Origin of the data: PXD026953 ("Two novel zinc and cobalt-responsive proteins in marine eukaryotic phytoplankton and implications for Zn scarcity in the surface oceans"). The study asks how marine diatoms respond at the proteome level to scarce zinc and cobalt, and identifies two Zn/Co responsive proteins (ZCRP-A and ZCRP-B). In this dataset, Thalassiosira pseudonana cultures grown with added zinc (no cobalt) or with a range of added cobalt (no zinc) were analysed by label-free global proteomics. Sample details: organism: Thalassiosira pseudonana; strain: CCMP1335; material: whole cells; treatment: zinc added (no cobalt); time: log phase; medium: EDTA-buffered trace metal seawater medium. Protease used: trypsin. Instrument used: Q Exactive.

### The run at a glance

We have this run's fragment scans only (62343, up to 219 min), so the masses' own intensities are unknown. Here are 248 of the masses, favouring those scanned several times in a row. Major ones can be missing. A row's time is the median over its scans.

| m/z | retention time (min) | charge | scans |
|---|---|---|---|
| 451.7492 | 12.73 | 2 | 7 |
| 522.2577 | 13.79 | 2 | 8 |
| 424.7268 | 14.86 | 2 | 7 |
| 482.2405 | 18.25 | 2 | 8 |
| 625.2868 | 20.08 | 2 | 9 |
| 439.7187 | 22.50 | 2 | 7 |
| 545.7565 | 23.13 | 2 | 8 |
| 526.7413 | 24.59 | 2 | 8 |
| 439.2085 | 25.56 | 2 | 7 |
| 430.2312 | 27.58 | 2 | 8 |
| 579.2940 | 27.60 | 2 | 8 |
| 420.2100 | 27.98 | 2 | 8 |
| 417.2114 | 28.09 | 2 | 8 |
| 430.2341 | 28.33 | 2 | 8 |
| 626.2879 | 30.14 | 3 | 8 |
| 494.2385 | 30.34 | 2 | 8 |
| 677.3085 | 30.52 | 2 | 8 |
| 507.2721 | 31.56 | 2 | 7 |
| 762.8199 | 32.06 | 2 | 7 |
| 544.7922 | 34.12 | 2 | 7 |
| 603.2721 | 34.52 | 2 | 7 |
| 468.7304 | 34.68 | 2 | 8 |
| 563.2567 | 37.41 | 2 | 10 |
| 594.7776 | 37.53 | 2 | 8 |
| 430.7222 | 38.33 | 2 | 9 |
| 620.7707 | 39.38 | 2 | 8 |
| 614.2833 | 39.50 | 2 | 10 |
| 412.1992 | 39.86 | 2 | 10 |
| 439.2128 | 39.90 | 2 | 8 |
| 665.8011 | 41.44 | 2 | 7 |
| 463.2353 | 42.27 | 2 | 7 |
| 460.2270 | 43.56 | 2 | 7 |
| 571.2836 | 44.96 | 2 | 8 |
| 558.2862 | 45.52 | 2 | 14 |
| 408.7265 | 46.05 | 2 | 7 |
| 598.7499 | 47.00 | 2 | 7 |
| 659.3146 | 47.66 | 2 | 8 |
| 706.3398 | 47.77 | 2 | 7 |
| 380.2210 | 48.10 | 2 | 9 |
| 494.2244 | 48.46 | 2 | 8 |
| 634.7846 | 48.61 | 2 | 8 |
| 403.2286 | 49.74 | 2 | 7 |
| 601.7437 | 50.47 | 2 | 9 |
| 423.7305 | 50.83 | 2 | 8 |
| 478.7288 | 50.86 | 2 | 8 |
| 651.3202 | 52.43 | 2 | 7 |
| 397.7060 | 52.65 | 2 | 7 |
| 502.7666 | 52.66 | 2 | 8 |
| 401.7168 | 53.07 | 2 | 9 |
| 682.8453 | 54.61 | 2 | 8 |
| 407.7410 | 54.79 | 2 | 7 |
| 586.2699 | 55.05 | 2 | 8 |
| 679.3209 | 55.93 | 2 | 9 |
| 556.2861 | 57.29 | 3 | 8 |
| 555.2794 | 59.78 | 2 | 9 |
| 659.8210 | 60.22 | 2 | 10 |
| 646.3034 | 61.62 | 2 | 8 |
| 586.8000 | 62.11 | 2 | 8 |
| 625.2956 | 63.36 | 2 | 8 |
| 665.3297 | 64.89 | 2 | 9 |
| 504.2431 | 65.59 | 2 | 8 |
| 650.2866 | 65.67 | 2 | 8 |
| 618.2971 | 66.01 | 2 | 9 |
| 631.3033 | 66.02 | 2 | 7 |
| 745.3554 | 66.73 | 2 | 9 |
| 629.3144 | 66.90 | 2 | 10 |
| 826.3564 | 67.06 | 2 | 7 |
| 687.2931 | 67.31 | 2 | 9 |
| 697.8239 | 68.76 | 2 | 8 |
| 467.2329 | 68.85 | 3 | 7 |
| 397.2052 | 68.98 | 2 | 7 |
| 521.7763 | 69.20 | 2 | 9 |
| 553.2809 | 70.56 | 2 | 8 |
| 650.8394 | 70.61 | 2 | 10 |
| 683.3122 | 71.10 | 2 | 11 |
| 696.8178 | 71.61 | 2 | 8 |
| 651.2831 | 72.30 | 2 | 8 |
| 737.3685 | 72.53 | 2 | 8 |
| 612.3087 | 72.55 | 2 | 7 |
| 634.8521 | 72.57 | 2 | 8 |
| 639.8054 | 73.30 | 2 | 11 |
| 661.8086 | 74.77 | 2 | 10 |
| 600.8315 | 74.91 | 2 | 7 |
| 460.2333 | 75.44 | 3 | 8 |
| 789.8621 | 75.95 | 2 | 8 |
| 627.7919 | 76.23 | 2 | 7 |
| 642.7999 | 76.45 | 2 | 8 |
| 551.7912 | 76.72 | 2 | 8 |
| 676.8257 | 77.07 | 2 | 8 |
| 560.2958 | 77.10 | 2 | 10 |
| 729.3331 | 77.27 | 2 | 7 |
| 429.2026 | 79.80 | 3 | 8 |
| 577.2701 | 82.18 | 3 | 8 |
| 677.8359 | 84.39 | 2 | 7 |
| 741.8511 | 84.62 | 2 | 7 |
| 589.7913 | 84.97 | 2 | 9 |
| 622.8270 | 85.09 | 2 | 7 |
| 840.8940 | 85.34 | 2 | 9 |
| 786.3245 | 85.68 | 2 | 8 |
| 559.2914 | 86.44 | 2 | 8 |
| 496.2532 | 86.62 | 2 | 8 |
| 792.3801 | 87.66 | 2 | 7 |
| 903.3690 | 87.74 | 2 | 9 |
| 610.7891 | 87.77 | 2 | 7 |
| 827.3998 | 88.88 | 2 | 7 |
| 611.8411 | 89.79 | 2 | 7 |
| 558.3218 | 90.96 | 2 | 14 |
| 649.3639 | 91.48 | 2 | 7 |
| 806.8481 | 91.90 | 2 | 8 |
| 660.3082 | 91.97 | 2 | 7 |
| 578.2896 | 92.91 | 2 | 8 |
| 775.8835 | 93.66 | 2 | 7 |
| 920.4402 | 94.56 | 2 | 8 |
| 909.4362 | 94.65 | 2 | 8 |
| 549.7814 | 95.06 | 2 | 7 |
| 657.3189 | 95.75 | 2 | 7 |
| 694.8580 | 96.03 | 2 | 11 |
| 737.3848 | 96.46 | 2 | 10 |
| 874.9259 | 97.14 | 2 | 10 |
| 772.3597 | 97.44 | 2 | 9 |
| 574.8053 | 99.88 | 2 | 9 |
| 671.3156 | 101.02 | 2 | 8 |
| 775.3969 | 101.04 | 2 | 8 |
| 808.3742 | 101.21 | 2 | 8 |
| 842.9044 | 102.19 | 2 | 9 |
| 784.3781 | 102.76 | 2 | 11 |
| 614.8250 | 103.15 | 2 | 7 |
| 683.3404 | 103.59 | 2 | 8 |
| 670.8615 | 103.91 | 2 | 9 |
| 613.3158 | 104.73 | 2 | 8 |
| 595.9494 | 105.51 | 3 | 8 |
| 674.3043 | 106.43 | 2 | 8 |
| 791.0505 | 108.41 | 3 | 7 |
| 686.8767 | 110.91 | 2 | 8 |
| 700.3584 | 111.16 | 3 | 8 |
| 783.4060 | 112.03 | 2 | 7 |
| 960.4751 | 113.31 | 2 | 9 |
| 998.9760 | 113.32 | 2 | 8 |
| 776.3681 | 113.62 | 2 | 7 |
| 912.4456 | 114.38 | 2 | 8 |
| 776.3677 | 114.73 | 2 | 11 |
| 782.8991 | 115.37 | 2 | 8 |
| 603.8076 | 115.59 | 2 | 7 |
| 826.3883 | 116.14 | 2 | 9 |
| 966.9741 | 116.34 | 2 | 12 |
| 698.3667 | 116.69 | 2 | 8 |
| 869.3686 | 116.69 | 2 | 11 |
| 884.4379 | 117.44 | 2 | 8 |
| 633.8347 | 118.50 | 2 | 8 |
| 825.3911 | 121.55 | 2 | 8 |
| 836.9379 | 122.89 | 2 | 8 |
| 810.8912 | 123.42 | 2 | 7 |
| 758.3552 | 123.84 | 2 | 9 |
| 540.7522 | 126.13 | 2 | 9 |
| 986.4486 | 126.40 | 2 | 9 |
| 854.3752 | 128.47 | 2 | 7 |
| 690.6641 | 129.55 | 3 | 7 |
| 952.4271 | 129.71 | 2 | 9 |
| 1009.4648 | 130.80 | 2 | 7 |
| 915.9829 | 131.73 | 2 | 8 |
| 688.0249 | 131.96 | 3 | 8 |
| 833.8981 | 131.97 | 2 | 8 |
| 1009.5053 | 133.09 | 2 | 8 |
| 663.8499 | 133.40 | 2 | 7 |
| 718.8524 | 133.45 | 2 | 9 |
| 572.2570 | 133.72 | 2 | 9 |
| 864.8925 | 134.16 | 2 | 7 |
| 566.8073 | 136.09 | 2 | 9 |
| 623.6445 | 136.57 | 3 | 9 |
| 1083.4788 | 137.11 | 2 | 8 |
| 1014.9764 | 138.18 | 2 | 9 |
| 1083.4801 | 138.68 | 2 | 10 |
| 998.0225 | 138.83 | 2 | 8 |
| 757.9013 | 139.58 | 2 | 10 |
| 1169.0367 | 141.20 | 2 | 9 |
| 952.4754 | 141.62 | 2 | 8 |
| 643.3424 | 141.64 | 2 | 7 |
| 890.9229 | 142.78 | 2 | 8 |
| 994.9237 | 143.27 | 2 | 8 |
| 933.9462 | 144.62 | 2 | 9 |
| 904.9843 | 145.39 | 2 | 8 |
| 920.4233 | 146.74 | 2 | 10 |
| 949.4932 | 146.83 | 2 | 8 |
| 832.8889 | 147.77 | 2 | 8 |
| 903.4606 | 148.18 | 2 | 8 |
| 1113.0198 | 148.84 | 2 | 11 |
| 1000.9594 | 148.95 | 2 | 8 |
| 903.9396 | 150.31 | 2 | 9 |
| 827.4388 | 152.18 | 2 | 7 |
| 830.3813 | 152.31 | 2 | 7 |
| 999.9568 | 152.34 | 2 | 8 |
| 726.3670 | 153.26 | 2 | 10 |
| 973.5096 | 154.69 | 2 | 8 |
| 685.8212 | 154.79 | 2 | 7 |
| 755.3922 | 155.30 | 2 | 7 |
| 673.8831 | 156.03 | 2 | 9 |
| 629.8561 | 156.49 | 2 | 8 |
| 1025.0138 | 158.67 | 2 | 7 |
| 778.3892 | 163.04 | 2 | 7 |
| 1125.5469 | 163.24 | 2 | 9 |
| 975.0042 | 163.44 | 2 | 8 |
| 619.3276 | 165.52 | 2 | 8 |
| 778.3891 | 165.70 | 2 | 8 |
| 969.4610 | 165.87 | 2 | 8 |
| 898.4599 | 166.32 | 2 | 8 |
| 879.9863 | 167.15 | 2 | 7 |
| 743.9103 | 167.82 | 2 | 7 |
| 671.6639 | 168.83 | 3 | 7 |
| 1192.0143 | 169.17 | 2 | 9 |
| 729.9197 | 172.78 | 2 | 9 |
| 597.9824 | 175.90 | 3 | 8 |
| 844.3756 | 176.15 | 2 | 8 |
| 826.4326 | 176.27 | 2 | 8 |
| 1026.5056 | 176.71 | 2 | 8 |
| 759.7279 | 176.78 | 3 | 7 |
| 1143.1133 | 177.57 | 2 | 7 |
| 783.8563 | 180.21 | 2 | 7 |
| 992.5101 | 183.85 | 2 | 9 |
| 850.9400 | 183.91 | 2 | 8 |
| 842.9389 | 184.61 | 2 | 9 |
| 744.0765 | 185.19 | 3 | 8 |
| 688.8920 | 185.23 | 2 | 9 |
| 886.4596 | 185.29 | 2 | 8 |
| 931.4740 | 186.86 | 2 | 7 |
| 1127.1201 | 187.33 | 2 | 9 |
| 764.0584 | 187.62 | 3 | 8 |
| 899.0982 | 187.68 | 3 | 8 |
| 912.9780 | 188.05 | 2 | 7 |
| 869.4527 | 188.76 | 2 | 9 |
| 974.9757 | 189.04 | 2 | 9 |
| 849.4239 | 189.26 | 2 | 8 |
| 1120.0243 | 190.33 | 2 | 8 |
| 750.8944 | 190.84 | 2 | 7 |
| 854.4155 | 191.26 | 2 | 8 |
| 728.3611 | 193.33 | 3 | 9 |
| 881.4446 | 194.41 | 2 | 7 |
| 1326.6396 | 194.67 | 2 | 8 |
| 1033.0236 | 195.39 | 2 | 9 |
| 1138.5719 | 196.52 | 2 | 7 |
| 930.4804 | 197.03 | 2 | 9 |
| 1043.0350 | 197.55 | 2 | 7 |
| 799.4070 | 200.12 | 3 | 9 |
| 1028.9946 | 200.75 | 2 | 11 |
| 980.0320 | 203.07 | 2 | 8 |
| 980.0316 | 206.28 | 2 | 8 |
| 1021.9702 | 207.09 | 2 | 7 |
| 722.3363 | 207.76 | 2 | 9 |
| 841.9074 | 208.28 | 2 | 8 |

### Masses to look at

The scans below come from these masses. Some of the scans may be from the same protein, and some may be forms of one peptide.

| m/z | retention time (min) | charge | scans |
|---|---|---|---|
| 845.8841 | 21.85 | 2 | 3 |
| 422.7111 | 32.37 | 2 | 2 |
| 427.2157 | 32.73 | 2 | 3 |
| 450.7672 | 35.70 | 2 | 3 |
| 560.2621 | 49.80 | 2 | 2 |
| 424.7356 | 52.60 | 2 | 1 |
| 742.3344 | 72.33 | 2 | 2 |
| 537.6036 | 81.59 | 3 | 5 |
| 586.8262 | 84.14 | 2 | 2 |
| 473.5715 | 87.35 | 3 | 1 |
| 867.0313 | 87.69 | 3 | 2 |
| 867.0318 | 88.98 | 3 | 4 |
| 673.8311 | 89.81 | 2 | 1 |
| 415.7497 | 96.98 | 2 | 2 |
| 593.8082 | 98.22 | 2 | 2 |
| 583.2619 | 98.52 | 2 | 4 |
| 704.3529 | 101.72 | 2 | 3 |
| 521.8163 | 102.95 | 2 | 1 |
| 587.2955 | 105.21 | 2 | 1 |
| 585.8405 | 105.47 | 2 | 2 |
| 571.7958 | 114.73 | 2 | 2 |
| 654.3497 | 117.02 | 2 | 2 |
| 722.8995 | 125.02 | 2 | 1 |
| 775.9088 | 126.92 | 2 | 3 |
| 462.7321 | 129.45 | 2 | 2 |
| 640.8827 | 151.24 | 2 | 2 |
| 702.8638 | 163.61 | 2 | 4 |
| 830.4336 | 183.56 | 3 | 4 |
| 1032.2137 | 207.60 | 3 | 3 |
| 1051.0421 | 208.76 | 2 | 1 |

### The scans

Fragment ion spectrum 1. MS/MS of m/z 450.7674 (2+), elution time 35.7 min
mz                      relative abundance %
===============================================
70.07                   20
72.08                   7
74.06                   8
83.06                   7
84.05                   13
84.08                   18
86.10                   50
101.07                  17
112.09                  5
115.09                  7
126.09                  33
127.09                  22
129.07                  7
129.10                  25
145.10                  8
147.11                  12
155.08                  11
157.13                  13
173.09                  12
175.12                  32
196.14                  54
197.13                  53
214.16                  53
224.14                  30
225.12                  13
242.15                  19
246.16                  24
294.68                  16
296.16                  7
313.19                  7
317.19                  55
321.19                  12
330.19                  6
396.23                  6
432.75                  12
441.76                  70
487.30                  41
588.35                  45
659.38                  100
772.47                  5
Fragment matches: -
Proposed peptide: no confident match

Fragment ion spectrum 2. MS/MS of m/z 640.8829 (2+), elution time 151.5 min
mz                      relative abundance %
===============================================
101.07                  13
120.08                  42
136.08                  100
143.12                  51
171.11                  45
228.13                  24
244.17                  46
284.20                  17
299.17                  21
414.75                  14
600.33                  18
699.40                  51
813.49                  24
Fragment matches: [(244.17, "y2 +PK"), (600.33, "y5 +IDQ"), (699.40, "y6 +V"), (171.11, "b2 +GL"), (284.20, "b3 +L"), (143.12, "a2"), (228.13, "internal LN"), (299.17, "internal LNA"), (101.07, "imm(Q)")]
Proposed peptide: GLLNAIVIDQPK (90%)
Protein: Ornithine aminotransferase (THAPSDRAFT_27892, B8BZE7, Thalassiosira pseudonana)

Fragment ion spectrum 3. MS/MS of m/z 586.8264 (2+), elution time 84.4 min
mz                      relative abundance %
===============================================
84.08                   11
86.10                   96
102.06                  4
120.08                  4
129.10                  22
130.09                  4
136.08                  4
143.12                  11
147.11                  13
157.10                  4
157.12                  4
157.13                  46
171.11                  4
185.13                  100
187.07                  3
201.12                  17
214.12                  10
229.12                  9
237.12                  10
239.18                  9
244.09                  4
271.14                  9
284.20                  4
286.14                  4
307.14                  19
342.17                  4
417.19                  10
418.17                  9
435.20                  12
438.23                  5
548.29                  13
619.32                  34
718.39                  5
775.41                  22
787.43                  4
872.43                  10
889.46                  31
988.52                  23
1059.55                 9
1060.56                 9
Fragment matches: [(147.11, "y1 +K"), (307.14, "y2 +C[+57.0215]"), (435.20, "y3 +Q"), (548.29, "y4 +L"), (619.32, "y5 +A"), (718.39, "y6 +V"), (775.41, "y7 +G"), (889.46, "y8 +N"), (988.52, "y9 +V"), (185.13, "b2 +IA"), (284.20, "b3 +V"), (129.10, "y1-H2O"), (130.09, "y1-NH3"), (417.19, "y3-H2O"), (418.17, "y3-NH3"), (872.43, "y8-NH3"), (438.23, "b5-NH3"), (157.13, "a2"), (143.12, "internal AV-CO"), (157.10, "internal GV"), (171.11, "internal AV"), (214.12, "internal VN"), (271.14, "internal VNG"), (342.17, "internal AVNG"), (84.08, "imm(K-NH3)"), (86.10, "imm(L/I)")]
Proposed peptide: IAVNGVALQC[+57.0215]K (99%)
Protein: Chitin-binding type-3 domain-containing protein (THAPSDRAFT_bd1882, B8LEN2, Thalassiosira pseudonana)

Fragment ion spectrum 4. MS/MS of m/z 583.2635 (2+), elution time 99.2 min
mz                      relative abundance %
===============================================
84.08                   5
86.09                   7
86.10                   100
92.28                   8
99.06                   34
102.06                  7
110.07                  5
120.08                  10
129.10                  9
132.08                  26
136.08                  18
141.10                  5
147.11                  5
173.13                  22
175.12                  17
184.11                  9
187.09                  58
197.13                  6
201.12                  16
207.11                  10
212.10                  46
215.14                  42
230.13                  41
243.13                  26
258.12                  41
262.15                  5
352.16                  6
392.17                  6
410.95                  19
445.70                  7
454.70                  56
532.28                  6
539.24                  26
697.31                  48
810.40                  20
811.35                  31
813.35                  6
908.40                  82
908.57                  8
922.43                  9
Fragment matches: [(175.12, "y1 +R"), (392.17, "y3 +C[+57.0215]G"), (539.24, "y4 +F"), (697.31, "y6 +SA"), (811.35, "y7 +N"), (908.40, "y8 +P"), (454.70, "y8²⁺"), (258.12, "b2 +AW"), (445.70, "y8-H2O²⁺"), (230.13, "a2"), (184.11, "internal PN-CO"), (212.10, "internal PN"), (120.08, "imm(F)")]
Proposed peptide: AWPNSAFC[+57.0215]GR (99%)
Protein: Chitin-binding type-3 domain-containing protein (THAPSDRAFT_bd1882, B8LEN2, Thalassiosira pseudonana)

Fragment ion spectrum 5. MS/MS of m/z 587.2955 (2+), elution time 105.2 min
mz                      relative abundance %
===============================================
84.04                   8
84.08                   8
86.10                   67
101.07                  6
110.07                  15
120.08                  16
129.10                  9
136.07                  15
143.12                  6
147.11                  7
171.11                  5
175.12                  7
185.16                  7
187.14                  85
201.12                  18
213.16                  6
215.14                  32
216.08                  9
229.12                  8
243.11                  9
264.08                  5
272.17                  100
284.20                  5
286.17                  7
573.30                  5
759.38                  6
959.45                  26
Fragment matches: [(175.12, "y1 +R"), (272.17, "y2 +P"), (573.30, "y5 +SVD"), (759.38, "y6 +W"), (959.45, "y8 +AE"), (215.14, "b2 +TI"), (286.17, "b3 +A"), (187.14, "a2"), (84.04, "imm(E-H2O)"), (86.10, "imm(L/I)")]
Proposed peptide: TIAEWSVDPR (99%)
Protein: Nucleoside-diphosphate kinase (THAPSDRAFT_2386, B8BU77, Thalassiosira pseudonana)

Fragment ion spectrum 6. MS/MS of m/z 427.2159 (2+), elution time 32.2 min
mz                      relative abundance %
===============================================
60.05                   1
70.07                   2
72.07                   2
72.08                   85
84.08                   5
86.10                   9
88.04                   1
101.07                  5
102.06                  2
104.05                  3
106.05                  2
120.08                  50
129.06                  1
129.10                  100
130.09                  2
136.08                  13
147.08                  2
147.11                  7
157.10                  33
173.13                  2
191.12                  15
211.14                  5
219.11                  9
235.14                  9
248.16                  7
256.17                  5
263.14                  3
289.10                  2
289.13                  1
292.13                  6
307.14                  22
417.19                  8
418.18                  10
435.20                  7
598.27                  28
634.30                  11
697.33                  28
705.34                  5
Fragment matches: [(147.11, "y1 +K"), (307.14, "y2 +C[+57.0215]"), (435.20, "y3 +Q"), (598.27, "y4 +Y"), (697.33, "y5 +V"), (157.10, "b2 +GV"), (256.17, "b3 +V"), (130.09, "y1-NH3"), (417.19, "y3-H2O"), (418.18, "y3-NH3"), (129.10, "a2"), (235.14, "internal VY-CO"), (263.14, "internal VY"), (289.10, "internal QC[+57.0215]"), (292.13, "internal YQ"), (72.08, "imm(V)"), (84.08, "imm(K-NH3)"), (101.07, "imm(Q)"), (136.08, "imm(Y)")]
Proposed peptide: GVVYQC[+57.0215]K (99%)
Protein: Chitin-binding type-3 domain-containing protein (THAPSDRAFT_bd1882, B8LEN2, Thalassiosira pseudonana)

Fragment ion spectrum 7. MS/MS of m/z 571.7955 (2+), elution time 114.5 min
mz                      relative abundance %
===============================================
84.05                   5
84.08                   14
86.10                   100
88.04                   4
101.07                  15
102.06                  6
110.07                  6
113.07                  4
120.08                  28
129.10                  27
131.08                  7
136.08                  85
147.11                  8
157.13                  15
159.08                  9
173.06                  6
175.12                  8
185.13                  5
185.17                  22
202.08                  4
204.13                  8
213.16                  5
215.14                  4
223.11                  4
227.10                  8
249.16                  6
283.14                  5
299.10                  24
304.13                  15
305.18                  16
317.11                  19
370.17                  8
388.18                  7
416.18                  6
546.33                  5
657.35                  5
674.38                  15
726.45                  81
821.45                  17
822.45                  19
Fragment matches: [(147.11, "y1 +K"), (204.13, "y2 +G"), (305.18, "y3 +T"), (546.33, "y5 +QL"), (674.38, "y6 +Q"), (821.45, "y7 +F"), (159.08, "b2 +AS"), (129.10, "y1-H2O"), (657.35, "y6-NH3"), (304.13, "b3-H2O"), (131.08, "a2"), (215.14, "internal LT"), (84.05, "imm(Q-NH3)"), (84.08, "imm(K-NH3)"), (86.10, "imm(L/I)"), (101.07, "imm(Q)"), (120.08, "imm(F)"), (136.08, "imm(Y)")]
Proposed peptide: ASYFQQLTGK (99%)
Protein: Homoserine dehydrogenase (THAPSDRAFT_40655, B8C240, Thalassiosira pseudonana)

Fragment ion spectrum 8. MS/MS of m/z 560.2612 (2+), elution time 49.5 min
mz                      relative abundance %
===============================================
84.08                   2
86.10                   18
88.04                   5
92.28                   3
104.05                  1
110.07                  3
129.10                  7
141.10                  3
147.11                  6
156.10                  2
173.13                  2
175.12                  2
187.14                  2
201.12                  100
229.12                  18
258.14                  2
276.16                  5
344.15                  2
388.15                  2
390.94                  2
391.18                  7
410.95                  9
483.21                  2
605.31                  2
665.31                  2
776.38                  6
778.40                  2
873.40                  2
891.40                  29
Fragment matches: [(147.11, "y1 +K"), (276.16, "y2 +E"), (391.18, "y3 +D"), (605.31, "y5 +TI"), (776.38, "y7 +GN"), (891.40, "y8 +D"), (229.12, "b2 +DI"), (344.15, "b3 +D"), (129.10, "y1-H2O"), (258.14, "y2-H2O"), (873.40, "y8-H2O"), (88.04, "a1"), (201.12, "a2"), (388.15, "internal DGNT"), (84.08, "imm(K-NH3)"), (86.10, "imm(L/I)")]
Proposed peptide: DIDGNTIDEK (99%)
Protein: Nucleoside-diphosphate kinase (THAPSDRAFT_2386, B8BU77, Thalassiosira pseudonana)

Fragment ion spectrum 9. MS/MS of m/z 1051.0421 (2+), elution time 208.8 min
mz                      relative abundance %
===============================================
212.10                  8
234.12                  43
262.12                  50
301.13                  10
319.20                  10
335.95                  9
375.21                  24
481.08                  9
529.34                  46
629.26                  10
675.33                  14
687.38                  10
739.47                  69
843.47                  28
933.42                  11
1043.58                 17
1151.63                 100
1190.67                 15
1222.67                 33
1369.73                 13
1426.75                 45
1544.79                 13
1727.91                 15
Fragment matches: [(319.20, "y3 +TAK"), (529.34, "y5 +PL"), (739.47, "y7 +PL"), (1151.63, "y11"), (1222.67, "y12 +A"), (1369.73, "y13 +F"), (1426.75, "y14 +G"), (262.12, "b2 +NF"), (375.21, "b3 +I"), (675.33, "b5 +NW"), (933.42, "b8-NH3"), (234.12, "a2"), (301.13, "internal NW")]
Proposed peptide: NFINWGFAPAEDPLPLTAK (99%)
Protein: Aminotransferase (THAPSDRAFT_bd1806, B8LE80, Thalassiosira pseudonana)

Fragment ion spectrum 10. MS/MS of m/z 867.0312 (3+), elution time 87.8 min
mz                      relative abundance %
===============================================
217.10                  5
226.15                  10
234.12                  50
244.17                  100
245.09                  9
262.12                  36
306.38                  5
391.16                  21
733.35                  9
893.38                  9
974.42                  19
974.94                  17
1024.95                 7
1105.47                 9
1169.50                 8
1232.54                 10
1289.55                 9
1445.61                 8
Fragment matches: [(244.17, "y2 +PK"), (733.35, "y6"), (893.38, "y7 +C[+57.0215]"), (1232.54, "y10 +TTH"), (974.42, "y18²⁺"), (1024.95, "y19²⁺ +T"), (1169.50, "y21²⁺ +EC[+57.0215]"), (262.12, "b2 +NF"), (391.16, "b3 +E"), (226.15, "y2-H2O"), (245.09, "b2-NH3"), (234.12, "a2")]
Proposed peptide: NFEC[+57.0215]TSGDGVNSVTTHC[+57.0215]PNYDPK (90%)
Protein: Chitin-binding type-3 domain-containing protein (THAPSDRAFT_bd1882, B8LEN2, Thalassiosira pseudonana)

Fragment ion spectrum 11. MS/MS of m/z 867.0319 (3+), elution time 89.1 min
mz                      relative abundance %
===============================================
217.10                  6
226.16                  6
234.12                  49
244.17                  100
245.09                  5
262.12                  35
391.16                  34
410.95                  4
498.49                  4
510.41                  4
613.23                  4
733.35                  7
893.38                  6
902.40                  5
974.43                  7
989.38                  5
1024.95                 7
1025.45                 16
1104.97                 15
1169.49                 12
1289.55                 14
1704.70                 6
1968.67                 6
The same precursor as scan 10. The peaks in common include that scan's b2, b3, y2, y6, y7, y18²⁺, y19²⁺ and y21²⁺.
Fragment matches: [(244.17, "y2 +PK"), (733.35, "y6"), (893.38, "y7 +C[+57.0215]"), (902.40, "y16²⁺"), (974.43, "y18²⁺ +SG"), (1024.95, "y19²⁺ +T"), (1104.97, "y20²⁺ +C[+57.0215]"), (1169.49, "y21²⁺ +E"), (262.12, "b2 +NF"), (391.16, "b3 +E"), (226.16, "y2-H2O"), (245.09, "b2-NH3"), (234.12, "a2"), (1025.45, "y19²⁺ 13C")]
Proposed peptide: NFEC[+57.0215]TSGDGVNSVTTHC[+57.0215]PNYDPK (90%)
Protein: Chitin-binding type-3 domain-containing protein (THAPSDRAFT_bd1882, B8LEN2, Thalassiosira pseudonana)

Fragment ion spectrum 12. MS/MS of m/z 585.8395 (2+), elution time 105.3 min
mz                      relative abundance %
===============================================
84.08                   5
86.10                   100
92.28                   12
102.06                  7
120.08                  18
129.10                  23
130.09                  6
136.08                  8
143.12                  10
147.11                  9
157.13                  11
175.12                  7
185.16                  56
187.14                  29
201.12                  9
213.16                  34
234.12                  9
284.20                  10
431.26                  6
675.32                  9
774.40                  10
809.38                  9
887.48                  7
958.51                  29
Fragment matches: [(147.11, "y1 +K"), (431.26, "y5"), (675.32, "y7 +ED"), (774.40, "y8 +V"), (887.48, "y9 +L"), (958.51, "y10 +A"), (213.16, "b2 +IV"), (284.20, "b3 +A"), (129.10, "y1-H2O"), (130.09, "y1-NH3"), (201.12, "y2-NH3"), (185.16, "a2"), (84.08, "imm(K-NH3)"), (86.10, "imm(L/I)"), (102.06, "imm(E)")]
Proposed peptide: IVALVEDVGGAK (99%)
Protein: Uncharacterized protein (THAPSDRAFT_22521, B8C1M5, Thalassiosira pseudonana)

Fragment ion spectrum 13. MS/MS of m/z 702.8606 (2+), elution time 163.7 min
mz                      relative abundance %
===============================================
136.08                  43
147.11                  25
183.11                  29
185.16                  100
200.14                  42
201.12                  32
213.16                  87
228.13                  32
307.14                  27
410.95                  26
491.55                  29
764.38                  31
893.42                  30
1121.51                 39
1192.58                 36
Fragment matches: [(147.11, "y1 +K"), (307.14, "y2 +C[+57.0215]"), (764.38, "y6"), (893.42, "y7 +E"), (1121.51, "y9 +DI"), (1192.58, "y10 +A"), (213.16, "b2 +VL"), (185.16, "a2"), (183.11, "internal LS-H2O"), (201.12, "internal LS")]
Proposed peptide: VLADIEALSWC[+57.0215]K (99%)
Protein: Homoserine dehydrogenase (THAPSDRAFT_40655, B8C240, Thalassiosira pseudonana)

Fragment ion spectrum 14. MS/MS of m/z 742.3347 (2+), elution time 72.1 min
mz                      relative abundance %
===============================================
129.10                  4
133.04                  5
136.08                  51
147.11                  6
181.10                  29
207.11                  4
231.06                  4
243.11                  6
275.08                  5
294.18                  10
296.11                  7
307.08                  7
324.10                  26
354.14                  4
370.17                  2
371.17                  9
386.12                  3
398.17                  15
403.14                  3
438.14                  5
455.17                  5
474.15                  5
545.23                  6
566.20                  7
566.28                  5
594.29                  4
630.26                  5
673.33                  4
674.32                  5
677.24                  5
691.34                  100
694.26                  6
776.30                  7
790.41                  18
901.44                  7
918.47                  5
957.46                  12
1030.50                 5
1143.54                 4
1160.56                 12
Fragment matches: [(147.11, "y1 +K"), (294.18, "y2 +F"), (594.29, "y5 +GNE"), (691.34, "y6 +P"), (790.41, "y7 +V"), (918.47, "y8 +Q"), (1160.56, "y10 +NQ"), (324.10, "b2 +YC[+57.0215]"), (438.14, "b3 +N"), (566.20, "b4 +Q"), (694.26, "b5 +Q"), (129.10, "y1-H2O"), (673.33, "y6-H2O"), (674.32, "y6-NH3"), (901.44, "y8-NH3"), (1143.54, "y10-NH3"), (677.24, "b5-NH3"), (776.30, "b6-NH3"), (296.11, "a2"), (243.11, "internal NQ"), (275.08, "internal C[+57.0215]N"), (371.17, "internal NQQ"), (398.17, "internal PGNE"), (403.14, "internal C[+57.0215]NQ"), (545.23, "internal PGNEF"), (133.04, "imm(C(cam))"), (136.08, "imm(Y)")]
Proposed peptide: YC[+57.0215]NQQVPGNEFK (99%)
Protein: Chitin-binding type-3 domain-containing protein (THAPSDRAFT_bd1882, B8LEN2, Thalassiosira pseudonana)

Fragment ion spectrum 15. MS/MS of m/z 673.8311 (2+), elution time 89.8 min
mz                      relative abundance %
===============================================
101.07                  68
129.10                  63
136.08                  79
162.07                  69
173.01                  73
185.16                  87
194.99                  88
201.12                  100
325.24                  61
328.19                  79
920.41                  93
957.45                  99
Fragment matches: [(920.41, "y9"), (328.19, "b3 +VLD"), (185.16, "a2")]
Proposed peptide: VLDVGC[+57.0215]GIGGPM[+15.9949]R (45%)
Protein: Methyltransferase (SMT1, B8C8Q5, Thalassiosira pseudonana), if the peptide is right

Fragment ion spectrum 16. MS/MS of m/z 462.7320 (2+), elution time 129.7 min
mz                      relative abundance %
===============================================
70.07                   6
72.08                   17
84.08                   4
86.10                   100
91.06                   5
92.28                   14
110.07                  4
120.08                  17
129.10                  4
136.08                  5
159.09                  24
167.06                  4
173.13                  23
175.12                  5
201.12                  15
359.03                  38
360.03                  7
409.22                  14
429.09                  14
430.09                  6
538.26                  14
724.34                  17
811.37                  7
Fragment matches: [(175.12, "y1 +R"), (409.22, "y3 +SF"), (538.26, "y4 +E"), (724.34, "y5 +W"), (811.37, "y6 +S"), (201.12, "b2 +LS"), (173.13, "a2"), (86.10, "imm(L/I)"), (120.08, "imm(F)"), (159.09, "imm(W)")]
Proposed peptide: LSWESFR (99%)
Protein: Nucleoside-diphosphate kinase (THAPSDRAFT_2386, B8BU77, Thalassiosira pseudonana)

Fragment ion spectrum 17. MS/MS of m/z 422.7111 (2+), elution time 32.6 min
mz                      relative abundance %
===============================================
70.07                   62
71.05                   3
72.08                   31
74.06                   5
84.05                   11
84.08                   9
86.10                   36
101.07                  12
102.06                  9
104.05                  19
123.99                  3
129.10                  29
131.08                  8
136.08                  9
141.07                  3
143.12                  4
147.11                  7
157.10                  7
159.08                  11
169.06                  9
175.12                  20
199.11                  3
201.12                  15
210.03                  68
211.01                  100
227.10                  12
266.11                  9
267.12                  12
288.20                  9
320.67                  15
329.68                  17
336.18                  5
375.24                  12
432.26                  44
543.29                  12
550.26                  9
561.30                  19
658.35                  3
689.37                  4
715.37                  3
Fragment matches: [(175.12, "y1 +R"), (288.20, "y2 +I"), (375.24, "y3 +S"), (432.26, "y4 +G"), (561.30, "y5 +E"), (658.35, "y6 +P"), (329.68, "y6²⁺"), (715.37, "y7 +G"), (543.29, "y5-H2O"), (320.67, "y6-H2O²⁺"), (169.06, "b2-H2O"), (266.11, "b3-H2O"), (102.06, "a1"), (159.08, "a2"), (199.11, "internal PE-CO"), (201.12, "internal SI"), (227.10, "internal PE"), (70.07, "imm(P)"), (84.05, "imm(E-H2O)"), (86.10, "imm(L/I)")]
Proposed peptide: EGPEGSIR (99%)
Protein: Nucleoside-diphosphate kinase (THAPSDRAFT_2386, B8BU77, Thalassiosira pseudonana)

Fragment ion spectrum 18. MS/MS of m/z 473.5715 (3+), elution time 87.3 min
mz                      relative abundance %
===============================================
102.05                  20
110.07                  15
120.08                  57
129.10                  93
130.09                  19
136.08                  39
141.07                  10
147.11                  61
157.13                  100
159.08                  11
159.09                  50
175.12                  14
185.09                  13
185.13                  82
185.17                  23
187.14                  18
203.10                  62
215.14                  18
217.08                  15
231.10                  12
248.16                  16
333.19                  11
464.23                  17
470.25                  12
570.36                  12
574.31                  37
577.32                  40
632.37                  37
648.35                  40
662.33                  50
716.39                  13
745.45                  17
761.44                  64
Fragment matches: [(147.11, "y1 +K"), (464.23, "y9²⁺"), (203.10, "b2 +TT"), (129.10, "y1-H2O"), (130.09, "y1-NH3"), (159.09, "y3-H2O²⁺"), (185.09, "b2-H2O"), (120.08, "imm(F)")]
Proposed peptide: TTTTSSSVFATTSK (60%)
Protein: Chitin-binding type-2 domain-containing protein (THAPSDRAFT_5857, B8C4V4, Thalassiosira pseudonana), if the peptide is right

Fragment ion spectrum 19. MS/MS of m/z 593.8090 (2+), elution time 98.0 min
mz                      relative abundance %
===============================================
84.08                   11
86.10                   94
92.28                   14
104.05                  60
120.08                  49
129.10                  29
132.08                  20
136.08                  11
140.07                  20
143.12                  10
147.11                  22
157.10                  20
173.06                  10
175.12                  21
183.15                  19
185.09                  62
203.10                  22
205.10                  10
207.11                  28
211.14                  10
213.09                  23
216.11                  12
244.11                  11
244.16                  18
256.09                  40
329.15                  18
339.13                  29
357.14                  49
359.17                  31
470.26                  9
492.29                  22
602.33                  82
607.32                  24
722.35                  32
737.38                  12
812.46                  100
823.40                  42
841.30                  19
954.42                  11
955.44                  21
Fragment matches: [(147.11, "y1 +K"), (244.16, "y2 +P"), (602.33, "y5 +PFN"), (812.46, "y7 +PL"), (173.06, "b2 +GD"), (129.10, "y1-H2O"), (256.09, "b3-H2O"), (357.14, "b4-H2O"), (183.15, "internal PL-CO"), (185.09, "internal TT-H2O"), (203.10, "internal TT"), (211.14, "internal PL"), (359.17, "internal PFN"), (84.08, "imm(K-NH3)"), (86.10, "imm(L/I)"), (120.08, "imm(F)")]
Proposed peptide: GDTTPLPFNPK (99%)
Protein: Homoserine dehydrogenase (THAPSDRAFT_40655, B8C240, Thalassiosira pseudonana)
Looks chimeric with: ETMTDDGFLR (2+), giving y1 175.12, y4 492.29, y5 607.32, y6 722.35, y7 823.40

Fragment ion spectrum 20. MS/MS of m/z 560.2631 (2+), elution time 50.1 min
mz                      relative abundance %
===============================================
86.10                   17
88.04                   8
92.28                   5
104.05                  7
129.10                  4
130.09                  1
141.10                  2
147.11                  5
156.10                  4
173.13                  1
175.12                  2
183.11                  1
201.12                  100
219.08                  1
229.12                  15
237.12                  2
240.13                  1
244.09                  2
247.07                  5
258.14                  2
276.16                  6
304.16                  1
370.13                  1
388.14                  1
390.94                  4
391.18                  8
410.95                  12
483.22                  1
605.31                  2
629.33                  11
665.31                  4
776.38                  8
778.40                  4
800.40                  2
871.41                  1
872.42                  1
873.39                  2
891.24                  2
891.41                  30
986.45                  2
The same precursor as scan 8. Recurring here: scan 8's b2, y1, y2, y3, y5, y7 and y8.
Fragment matches: [(147.11, "y1 +K"), (276.16, "y2 +E"), (391.18, "y3 +D"), (605.31, "y5 +TI"), (776.38, "y7 +GN"), (891.41, "y8 +D"), (229.12, "b2 +DI"), (129.10, "y1-H2O"), (130.09, "y1-NH3"), (258.14, "y2-H2O"), (873.39, "y8-H2O"), (88.04, "a1"), (201.12, "a2"), (388.14, "internal DGNT"), (86.10, "imm(L/I)")]
Proposed peptide: DIDGNTIDEK (99%)
Protein: Nucleoside-diphosphate kinase (THAPSDRAFT_2386, B8BU77, Thalassiosira pseudonana)

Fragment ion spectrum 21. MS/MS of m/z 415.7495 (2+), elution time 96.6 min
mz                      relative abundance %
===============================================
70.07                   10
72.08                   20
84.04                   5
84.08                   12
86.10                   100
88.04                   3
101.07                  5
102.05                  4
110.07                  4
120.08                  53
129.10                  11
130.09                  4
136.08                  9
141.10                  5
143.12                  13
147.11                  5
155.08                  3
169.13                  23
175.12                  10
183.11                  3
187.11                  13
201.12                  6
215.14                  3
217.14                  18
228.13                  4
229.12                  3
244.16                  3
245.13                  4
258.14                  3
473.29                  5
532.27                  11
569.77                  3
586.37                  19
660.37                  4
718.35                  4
Fragment matches: -
Proposed peptide: no confident match

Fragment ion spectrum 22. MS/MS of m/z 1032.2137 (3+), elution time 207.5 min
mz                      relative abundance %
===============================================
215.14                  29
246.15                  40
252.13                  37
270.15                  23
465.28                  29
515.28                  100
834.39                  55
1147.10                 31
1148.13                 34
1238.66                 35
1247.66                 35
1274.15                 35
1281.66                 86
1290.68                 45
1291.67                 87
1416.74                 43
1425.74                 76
Fragment matches: -
Proposed peptide: not identified

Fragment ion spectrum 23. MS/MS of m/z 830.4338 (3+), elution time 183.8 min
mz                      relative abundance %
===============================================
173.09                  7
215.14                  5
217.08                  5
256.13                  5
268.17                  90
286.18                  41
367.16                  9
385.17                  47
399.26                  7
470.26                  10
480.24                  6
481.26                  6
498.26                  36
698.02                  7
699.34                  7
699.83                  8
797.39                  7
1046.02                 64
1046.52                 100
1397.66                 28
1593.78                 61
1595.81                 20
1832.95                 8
Fragment matches: [(480.24, "y4"), (1397.66, "y12"), (699.34, "y12²⁺"), (1593.78, "y14 +PV"), (797.39, "y14²⁺"), (1046.02, "y19²⁺"), (173.09, "b2 +AT"), (286.18, "b3 +I"), (399.26, "b4 +L"), (268.17, "b3-H2O"), (215.14, "internal TI"), (217.08, "internal SE"), (256.13, "internal PAS"), (385.17, "internal PASE"), (498.26, "internal PASEI"), (1046.52, "y19²⁺ 13C")]
Proposed peptide: ATILPASEIPVPADKFEETFGEK (90%)
Protein: Nucleoside-diphosphate kinase (THAPSDRAFT_2386, B8BU77, Thalassiosira pseudonana)

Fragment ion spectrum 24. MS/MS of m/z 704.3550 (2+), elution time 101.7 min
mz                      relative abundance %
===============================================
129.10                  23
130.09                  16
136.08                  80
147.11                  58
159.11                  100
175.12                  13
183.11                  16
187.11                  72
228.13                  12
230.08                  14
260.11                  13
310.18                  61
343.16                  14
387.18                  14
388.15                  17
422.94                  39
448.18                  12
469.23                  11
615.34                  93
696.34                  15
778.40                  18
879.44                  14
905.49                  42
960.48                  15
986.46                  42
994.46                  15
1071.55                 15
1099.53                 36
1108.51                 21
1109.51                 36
Fragment matches: [(147.11, "y1 +K"), (615.34, "y5"), (778.40, "y6 +Y"), (879.44, "y7 +T"), (994.46, "y8 +D"), (1108.51, "y9 +N"), (187.11, "b2 +SV"), (129.10, "y1-H2O"), (130.09, "y1-NH3"), (387.18, "y3-H2O"), (159.11, "a2"), (228.13, "internal LN"), (230.08, "internal ND"), (469.23, "internal PIEE"), (136.08, "imm(Y)")]
Proposed peptide: SVLNDTYPIEEK (99%)
Protein: VTC domain-containing protein (THAPSDRAFT_43150, B8CGM0, Thalassiosira pseudonana)

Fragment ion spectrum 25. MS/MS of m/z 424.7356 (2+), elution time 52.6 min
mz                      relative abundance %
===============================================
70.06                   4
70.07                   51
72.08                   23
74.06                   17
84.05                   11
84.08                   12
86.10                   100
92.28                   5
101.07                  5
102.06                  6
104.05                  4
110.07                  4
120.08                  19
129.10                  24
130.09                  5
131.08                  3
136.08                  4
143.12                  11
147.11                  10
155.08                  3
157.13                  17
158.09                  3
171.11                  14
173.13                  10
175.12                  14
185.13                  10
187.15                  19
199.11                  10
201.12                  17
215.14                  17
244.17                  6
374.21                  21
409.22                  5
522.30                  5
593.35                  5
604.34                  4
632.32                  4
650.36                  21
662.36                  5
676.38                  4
Fragment matches: [(175.12, "y1 +R"), (409.22, "y3 +AY"), (522.30, "y4 +I"), (593.35, "y5 +A"), (650.36, "y6 +G"), (374.21, "y7²⁺ +P"), (199.11, "b2 +TP"), (158.09, "y1-NH3"), (74.06, "a1"), (171.11, "a2"), (155.08, "internal PG"), (157.13, "internal AI-CO"), (185.13, "internal AI"), (70.07, "imm(P)"), (86.10, "imm(L/I)"), (136.08, "imm(Y)")]
Proposed peptide: TPGAIAYR (99%)
Protein: VTC domain-containing protein (THAPSDRAFT_43150, B8CGM0, Thalassiosira pseudonana)

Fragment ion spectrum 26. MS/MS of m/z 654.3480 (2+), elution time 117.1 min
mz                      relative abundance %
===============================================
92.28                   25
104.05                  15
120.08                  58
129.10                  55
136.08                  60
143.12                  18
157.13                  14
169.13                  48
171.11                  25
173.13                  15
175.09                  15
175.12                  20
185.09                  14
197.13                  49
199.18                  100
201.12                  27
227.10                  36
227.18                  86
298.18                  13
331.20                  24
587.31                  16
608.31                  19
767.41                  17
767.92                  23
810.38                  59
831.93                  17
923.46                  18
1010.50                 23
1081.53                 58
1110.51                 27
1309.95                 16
Fragment matches: [(175.12, "y1 +R"), (608.31, "y5"), (810.38, "y7 +SD"), (923.46, "y8 +L"), (1010.50, "y9 +S"), (1081.53, "y10 +A"), (227.18, "b2 +LL"), (199.18, "a2"), (173.13, "internal SL-CO"), (201.12, "internal SL"), (120.08, "imm(F)")]
Proposed peptide: LLASLSDGTQFR (99%)
Protein: Homoserine dehydrogenase (THAPSDRAFT_40655, B8C240, Thalassiosira pseudonana)

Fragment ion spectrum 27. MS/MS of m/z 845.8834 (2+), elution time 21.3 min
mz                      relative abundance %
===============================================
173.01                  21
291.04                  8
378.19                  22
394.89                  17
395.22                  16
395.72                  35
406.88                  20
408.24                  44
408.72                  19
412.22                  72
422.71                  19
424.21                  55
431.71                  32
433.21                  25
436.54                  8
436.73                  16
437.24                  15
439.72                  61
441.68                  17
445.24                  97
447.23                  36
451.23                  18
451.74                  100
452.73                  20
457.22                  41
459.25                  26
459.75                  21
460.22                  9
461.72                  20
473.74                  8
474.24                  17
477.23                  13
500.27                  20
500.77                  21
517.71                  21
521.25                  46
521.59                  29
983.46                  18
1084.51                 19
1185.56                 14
Fragment matches: [(983.46, "y11"), (1084.51, "y12 +T"), (1185.56, "y13 +T"), (439.72, "y10-H2O²⁺")]
Proposed peptide: TSTSETTSTSSSTATGGK (60%)
Protein: Proteasome activator PA28 C-terminal domain-containing protein (THAPSDRAFT_8968, B8CA04, Thalassiosira pseudonana), if the peptide is right

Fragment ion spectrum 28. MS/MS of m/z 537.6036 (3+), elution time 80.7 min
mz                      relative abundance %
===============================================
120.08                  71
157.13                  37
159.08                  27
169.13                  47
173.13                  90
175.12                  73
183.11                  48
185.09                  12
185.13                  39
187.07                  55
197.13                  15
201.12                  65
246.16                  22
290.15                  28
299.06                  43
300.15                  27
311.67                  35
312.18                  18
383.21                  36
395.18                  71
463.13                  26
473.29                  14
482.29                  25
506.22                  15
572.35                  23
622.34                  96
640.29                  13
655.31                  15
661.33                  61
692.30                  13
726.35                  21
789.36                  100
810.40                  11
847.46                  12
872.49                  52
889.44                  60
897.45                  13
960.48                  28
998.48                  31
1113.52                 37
Fragment matches: [(175.12, "y1 +R"), (312.18, "y2 +H"), (622.34, "y5 +PNV"), (311.67, "y5²⁺"), (810.40, "y7 +GM"), (897.45, "y8 +S"), (998.48, "y9 +T"), (1113.52, "y10 +D"), (655.31, "y12²⁺ +PV"), (201.12, "b2 +VT"), (183.11, "b2-H2O"), (173.13, "a2"), (300.15, "internal TTP")]
Proposed peptide: VTTPVDTSGMPNVHR (99%)
Protein: Proteasome activator PA28 C-terminal domain-containing protein (THAPSDRAFT_8968, B8CA04, Thalassiosira pseudonana)

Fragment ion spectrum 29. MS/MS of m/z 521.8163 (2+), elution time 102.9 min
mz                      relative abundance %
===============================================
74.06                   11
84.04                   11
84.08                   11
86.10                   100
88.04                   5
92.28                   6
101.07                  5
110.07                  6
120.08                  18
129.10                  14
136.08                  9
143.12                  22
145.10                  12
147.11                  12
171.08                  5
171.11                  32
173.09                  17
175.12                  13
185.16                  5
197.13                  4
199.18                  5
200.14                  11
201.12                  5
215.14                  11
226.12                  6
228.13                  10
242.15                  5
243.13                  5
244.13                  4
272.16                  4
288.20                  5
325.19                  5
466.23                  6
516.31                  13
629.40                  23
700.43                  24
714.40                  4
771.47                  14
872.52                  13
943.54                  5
Fragment matches: [(175.12, "y1 +R"), (288.20, "y2 +L"), (516.31, "y4 +EV"), (629.40, "y5 +I"), (700.43, "y6 +A"), (771.47, "y7 +A"), (872.52, "y8 +T"), (943.54, "y9 +A"), (171.11, "b2 +VA"), (272.16, "b3 +T"), (325.19, "b4-H2O"), (143.12, "a2"), (145.10, "internal AT-CO"), (173.09, "internal AT"), (215.14, "internal IE-CO"), (226.12, "internal ATA-H2O"), (243.13, "internal IE"), (244.13, "internal ATA"), (74.06, "imm(T)"), (84.04, "imm(E-H2O)"), (86.10, "imm(L/I)")]
Proposed peptide: VATAAIEVLR (85%) or VATAALEVLR (15%)
Mass alone cannot separate the I and L versions.
Protein: Ornithine aminotransferase (THAPSDRAFT_27892, B8BZE7, Thalassiosira pseudonana)

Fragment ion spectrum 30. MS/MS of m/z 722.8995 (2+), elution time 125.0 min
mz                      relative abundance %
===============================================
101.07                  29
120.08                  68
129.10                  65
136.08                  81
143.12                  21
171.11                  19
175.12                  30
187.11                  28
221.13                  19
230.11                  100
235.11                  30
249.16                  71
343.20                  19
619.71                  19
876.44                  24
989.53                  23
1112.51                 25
Fragment matches: [(175.12, "y1 +R"), (876.44, "y9"), (989.53, "y10 +L"), (230.11, "b2 +TQ"), (343.20, "b3 +I"), (101.07, "imm(Q)")]
Proposed peptide: TQILLQSGGMGLAR (90%)
Protein: Methyltransferase (SMT1, B8C8Q5, Thalassiosira pseudonana)

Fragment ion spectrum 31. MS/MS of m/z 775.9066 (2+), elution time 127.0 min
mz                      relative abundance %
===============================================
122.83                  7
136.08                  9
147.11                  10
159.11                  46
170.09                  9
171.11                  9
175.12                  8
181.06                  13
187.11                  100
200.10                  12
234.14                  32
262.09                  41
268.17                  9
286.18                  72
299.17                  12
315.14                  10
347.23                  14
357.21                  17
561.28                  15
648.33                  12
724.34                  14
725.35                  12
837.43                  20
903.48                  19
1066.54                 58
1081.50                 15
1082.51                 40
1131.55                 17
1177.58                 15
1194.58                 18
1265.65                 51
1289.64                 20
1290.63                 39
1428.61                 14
Fragment matches: [(147.11, "y1 +K"), (234.14, "y2 +S"), (347.23, "y3 +L"), (903.48, "y8"), (1066.54, "y9 +Y"), (1194.58, "y10 +Q"), (1265.65, "y11 +A"), (187.11, "b2 +SV"), (286.18, "b3 +V"), (357.21, "b4 +A"), (648.33, "b6 +QY"), (1177.58, "y10-NH3"), (268.17, "b3-H2O"), (159.11, "a2"), (171.11, "internal VA"), (200.10, "internal AQ"), (299.17, "internal VAQ"), (136.08, "imm(Y)")]
Proposed peptide: SVVAQYNAEELLSK (99%)
Protein: Prohibitin (THAPSDRAFT_26224, B8C0Q3, Thalassiosira pseudonana)

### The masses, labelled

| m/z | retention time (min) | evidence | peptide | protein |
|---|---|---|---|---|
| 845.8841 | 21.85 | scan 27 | TSTSETTSTSSSTATGGK (uncertain) | Proteasome activator PA28 C-terminal domain-containing protein (B8CA04), if the peptide is right |
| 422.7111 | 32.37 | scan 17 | EGPEGSIR | Nucleoside-diphosphate kinase (B8BU77) |
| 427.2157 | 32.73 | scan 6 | GVVYQC[+57.0215]K | Chitin-binding type-3 domain-containing protein (B8LEN2) |
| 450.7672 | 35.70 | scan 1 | unknown | - |
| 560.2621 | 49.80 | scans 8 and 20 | DIDGNTIDEK | Nucleoside-diphosphate kinase (B8BU77) |
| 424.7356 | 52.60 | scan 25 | TPGAIAYR | VTC domain-containing protein (B8CGM0) |
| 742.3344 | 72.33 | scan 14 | YC[+57.0215]NQQVPGNEFK | Chitin-binding type-3 domain-containing protein (B8LEN2) |
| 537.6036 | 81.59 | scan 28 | VTTPVDTSGMPNVHR | Proteasome activator PA28 C-terminal domain-containing protein (B8CA04) |
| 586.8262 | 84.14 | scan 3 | IAVNGVALQC[+57.0215]K | Chitin-binding type-3 domain-containing protein (B8LEN2) |
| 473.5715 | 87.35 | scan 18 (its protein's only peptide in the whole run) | TTTTSSSVFATTSK (uncertain) | Chitin-binding type-2 domain-containing protein (B8C4V4), if the peptide is right (rests on one peptide) |
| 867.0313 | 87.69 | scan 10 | NFEC[+57.0215]TSGDGVNSVTTHC[+57.0215]PNYDPK | Chitin-binding type-3 domain-containing protein (B8LEN2) |
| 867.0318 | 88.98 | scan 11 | NFEC[+57.0215]TSGDGVNSVTTHC[+57.0215]PNYDPK | Chitin-binding type-3 domain-containing protein (B8LEN2) |
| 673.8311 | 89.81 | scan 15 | VLDVGC[+57.0215]GIGGPM[+15.9949]R (only a guess) | SMT1, if the peptide is right |
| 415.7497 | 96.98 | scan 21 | unknown | - |
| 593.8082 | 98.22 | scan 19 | GDTTPLPFNPK | Homoserine dehydrogenase (B8C240) |
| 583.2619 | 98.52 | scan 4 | AWPNSAFC[+57.0215]GR | Chitin-binding type-3 domain-containing protein (B8LEN2) |
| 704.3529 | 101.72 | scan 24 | SVLNDTYPIEEK | VTC domain-containing protein (B8CGM0) |
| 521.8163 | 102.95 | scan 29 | VATAAIEVLR | Ornithine aminotransferase (B8BZE7) |
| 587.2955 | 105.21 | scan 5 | TIAEWSVDPR | Nucleoside-diphosphate kinase (B8BU77) |
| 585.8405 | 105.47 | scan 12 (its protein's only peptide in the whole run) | IVALVEDVGGAK | Uncharacterized protein (B8C1M5) (rests on one peptide) |
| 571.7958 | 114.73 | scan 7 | ASYFQQLTGK | Homoserine dehydrogenase (B8C240) |
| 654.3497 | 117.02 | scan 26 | LLASLSDGTQFR | Homoserine dehydrogenase (B8C240) |
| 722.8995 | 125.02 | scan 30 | TQILLQSGGMGLAR | SMT1 |
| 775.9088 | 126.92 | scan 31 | SVVAQYNAEELLSK | Prohibitin (B8C0Q3) |
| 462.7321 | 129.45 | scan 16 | LSWESFR | Nucleoside-diphosphate kinase (B8BU77) |
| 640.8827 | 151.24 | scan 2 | GLLNAIVIDQPK | Ornithine aminotransferase (B8BZE7) |
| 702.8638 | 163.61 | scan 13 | VLADIEALSWC[+57.0215]K | Homoserine dehydrogenase (B8C240) |
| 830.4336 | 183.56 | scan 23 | ATILPASEIPVPADKFEETFGEK | Nucleoside-diphosphate kinase (B8BU77) |
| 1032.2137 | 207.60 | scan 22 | unknown | - |
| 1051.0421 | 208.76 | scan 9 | NFINWGFAPAEDPLPLTAK | Aminotransferase (B8LE80) |

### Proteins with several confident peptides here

- Scans 2 and 29: 2 peptides of Ornithine aminotransferase (THAPSDRAFT_27892, B8BZE7, Thalassiosira pseudonana). These scans cover residues 339-348 and 383-394 of its 455 residues.
- Scans 3, 4, 6, 10, 11 and 14: 5 peptides of Chitin-binding type-3 domain-containing protein (THAPSDRAFT_bd1882, B8LEN2, Thalassiosira pseudonana). These scans cover residues 62-84, 222-242, 401-412 and 456-462 of its 570 residues.
- Scans 5, 8, 16, 17, 20 and 23: 5 peptides of Nucleoside-diphosphate kinase (THAPSDRAFT_2386, B8BU77, Thalassiosira pseudonana). These scans cover residues 70-79, 93-115, 203-209, 220-227 and 289-298 of its 336 residues.
- Scans 7, 13, 19 and 26: 4 peptides of Homoserine dehydrogenase (THAPSDRAFT_40655, B8C240, Thalassiosira pseudonana). These scans cover residues 30-39, 123-134, 328-338 and 409-420 of its 435 residues.
- Scans 24 and 25: 2 peptides of VTC domain-containing protein (THAPSDRAFT_43150, B8CGM0, Thalassiosira pseudonana). These scans cover residues 129-136 and 178-189 of its 589 residues.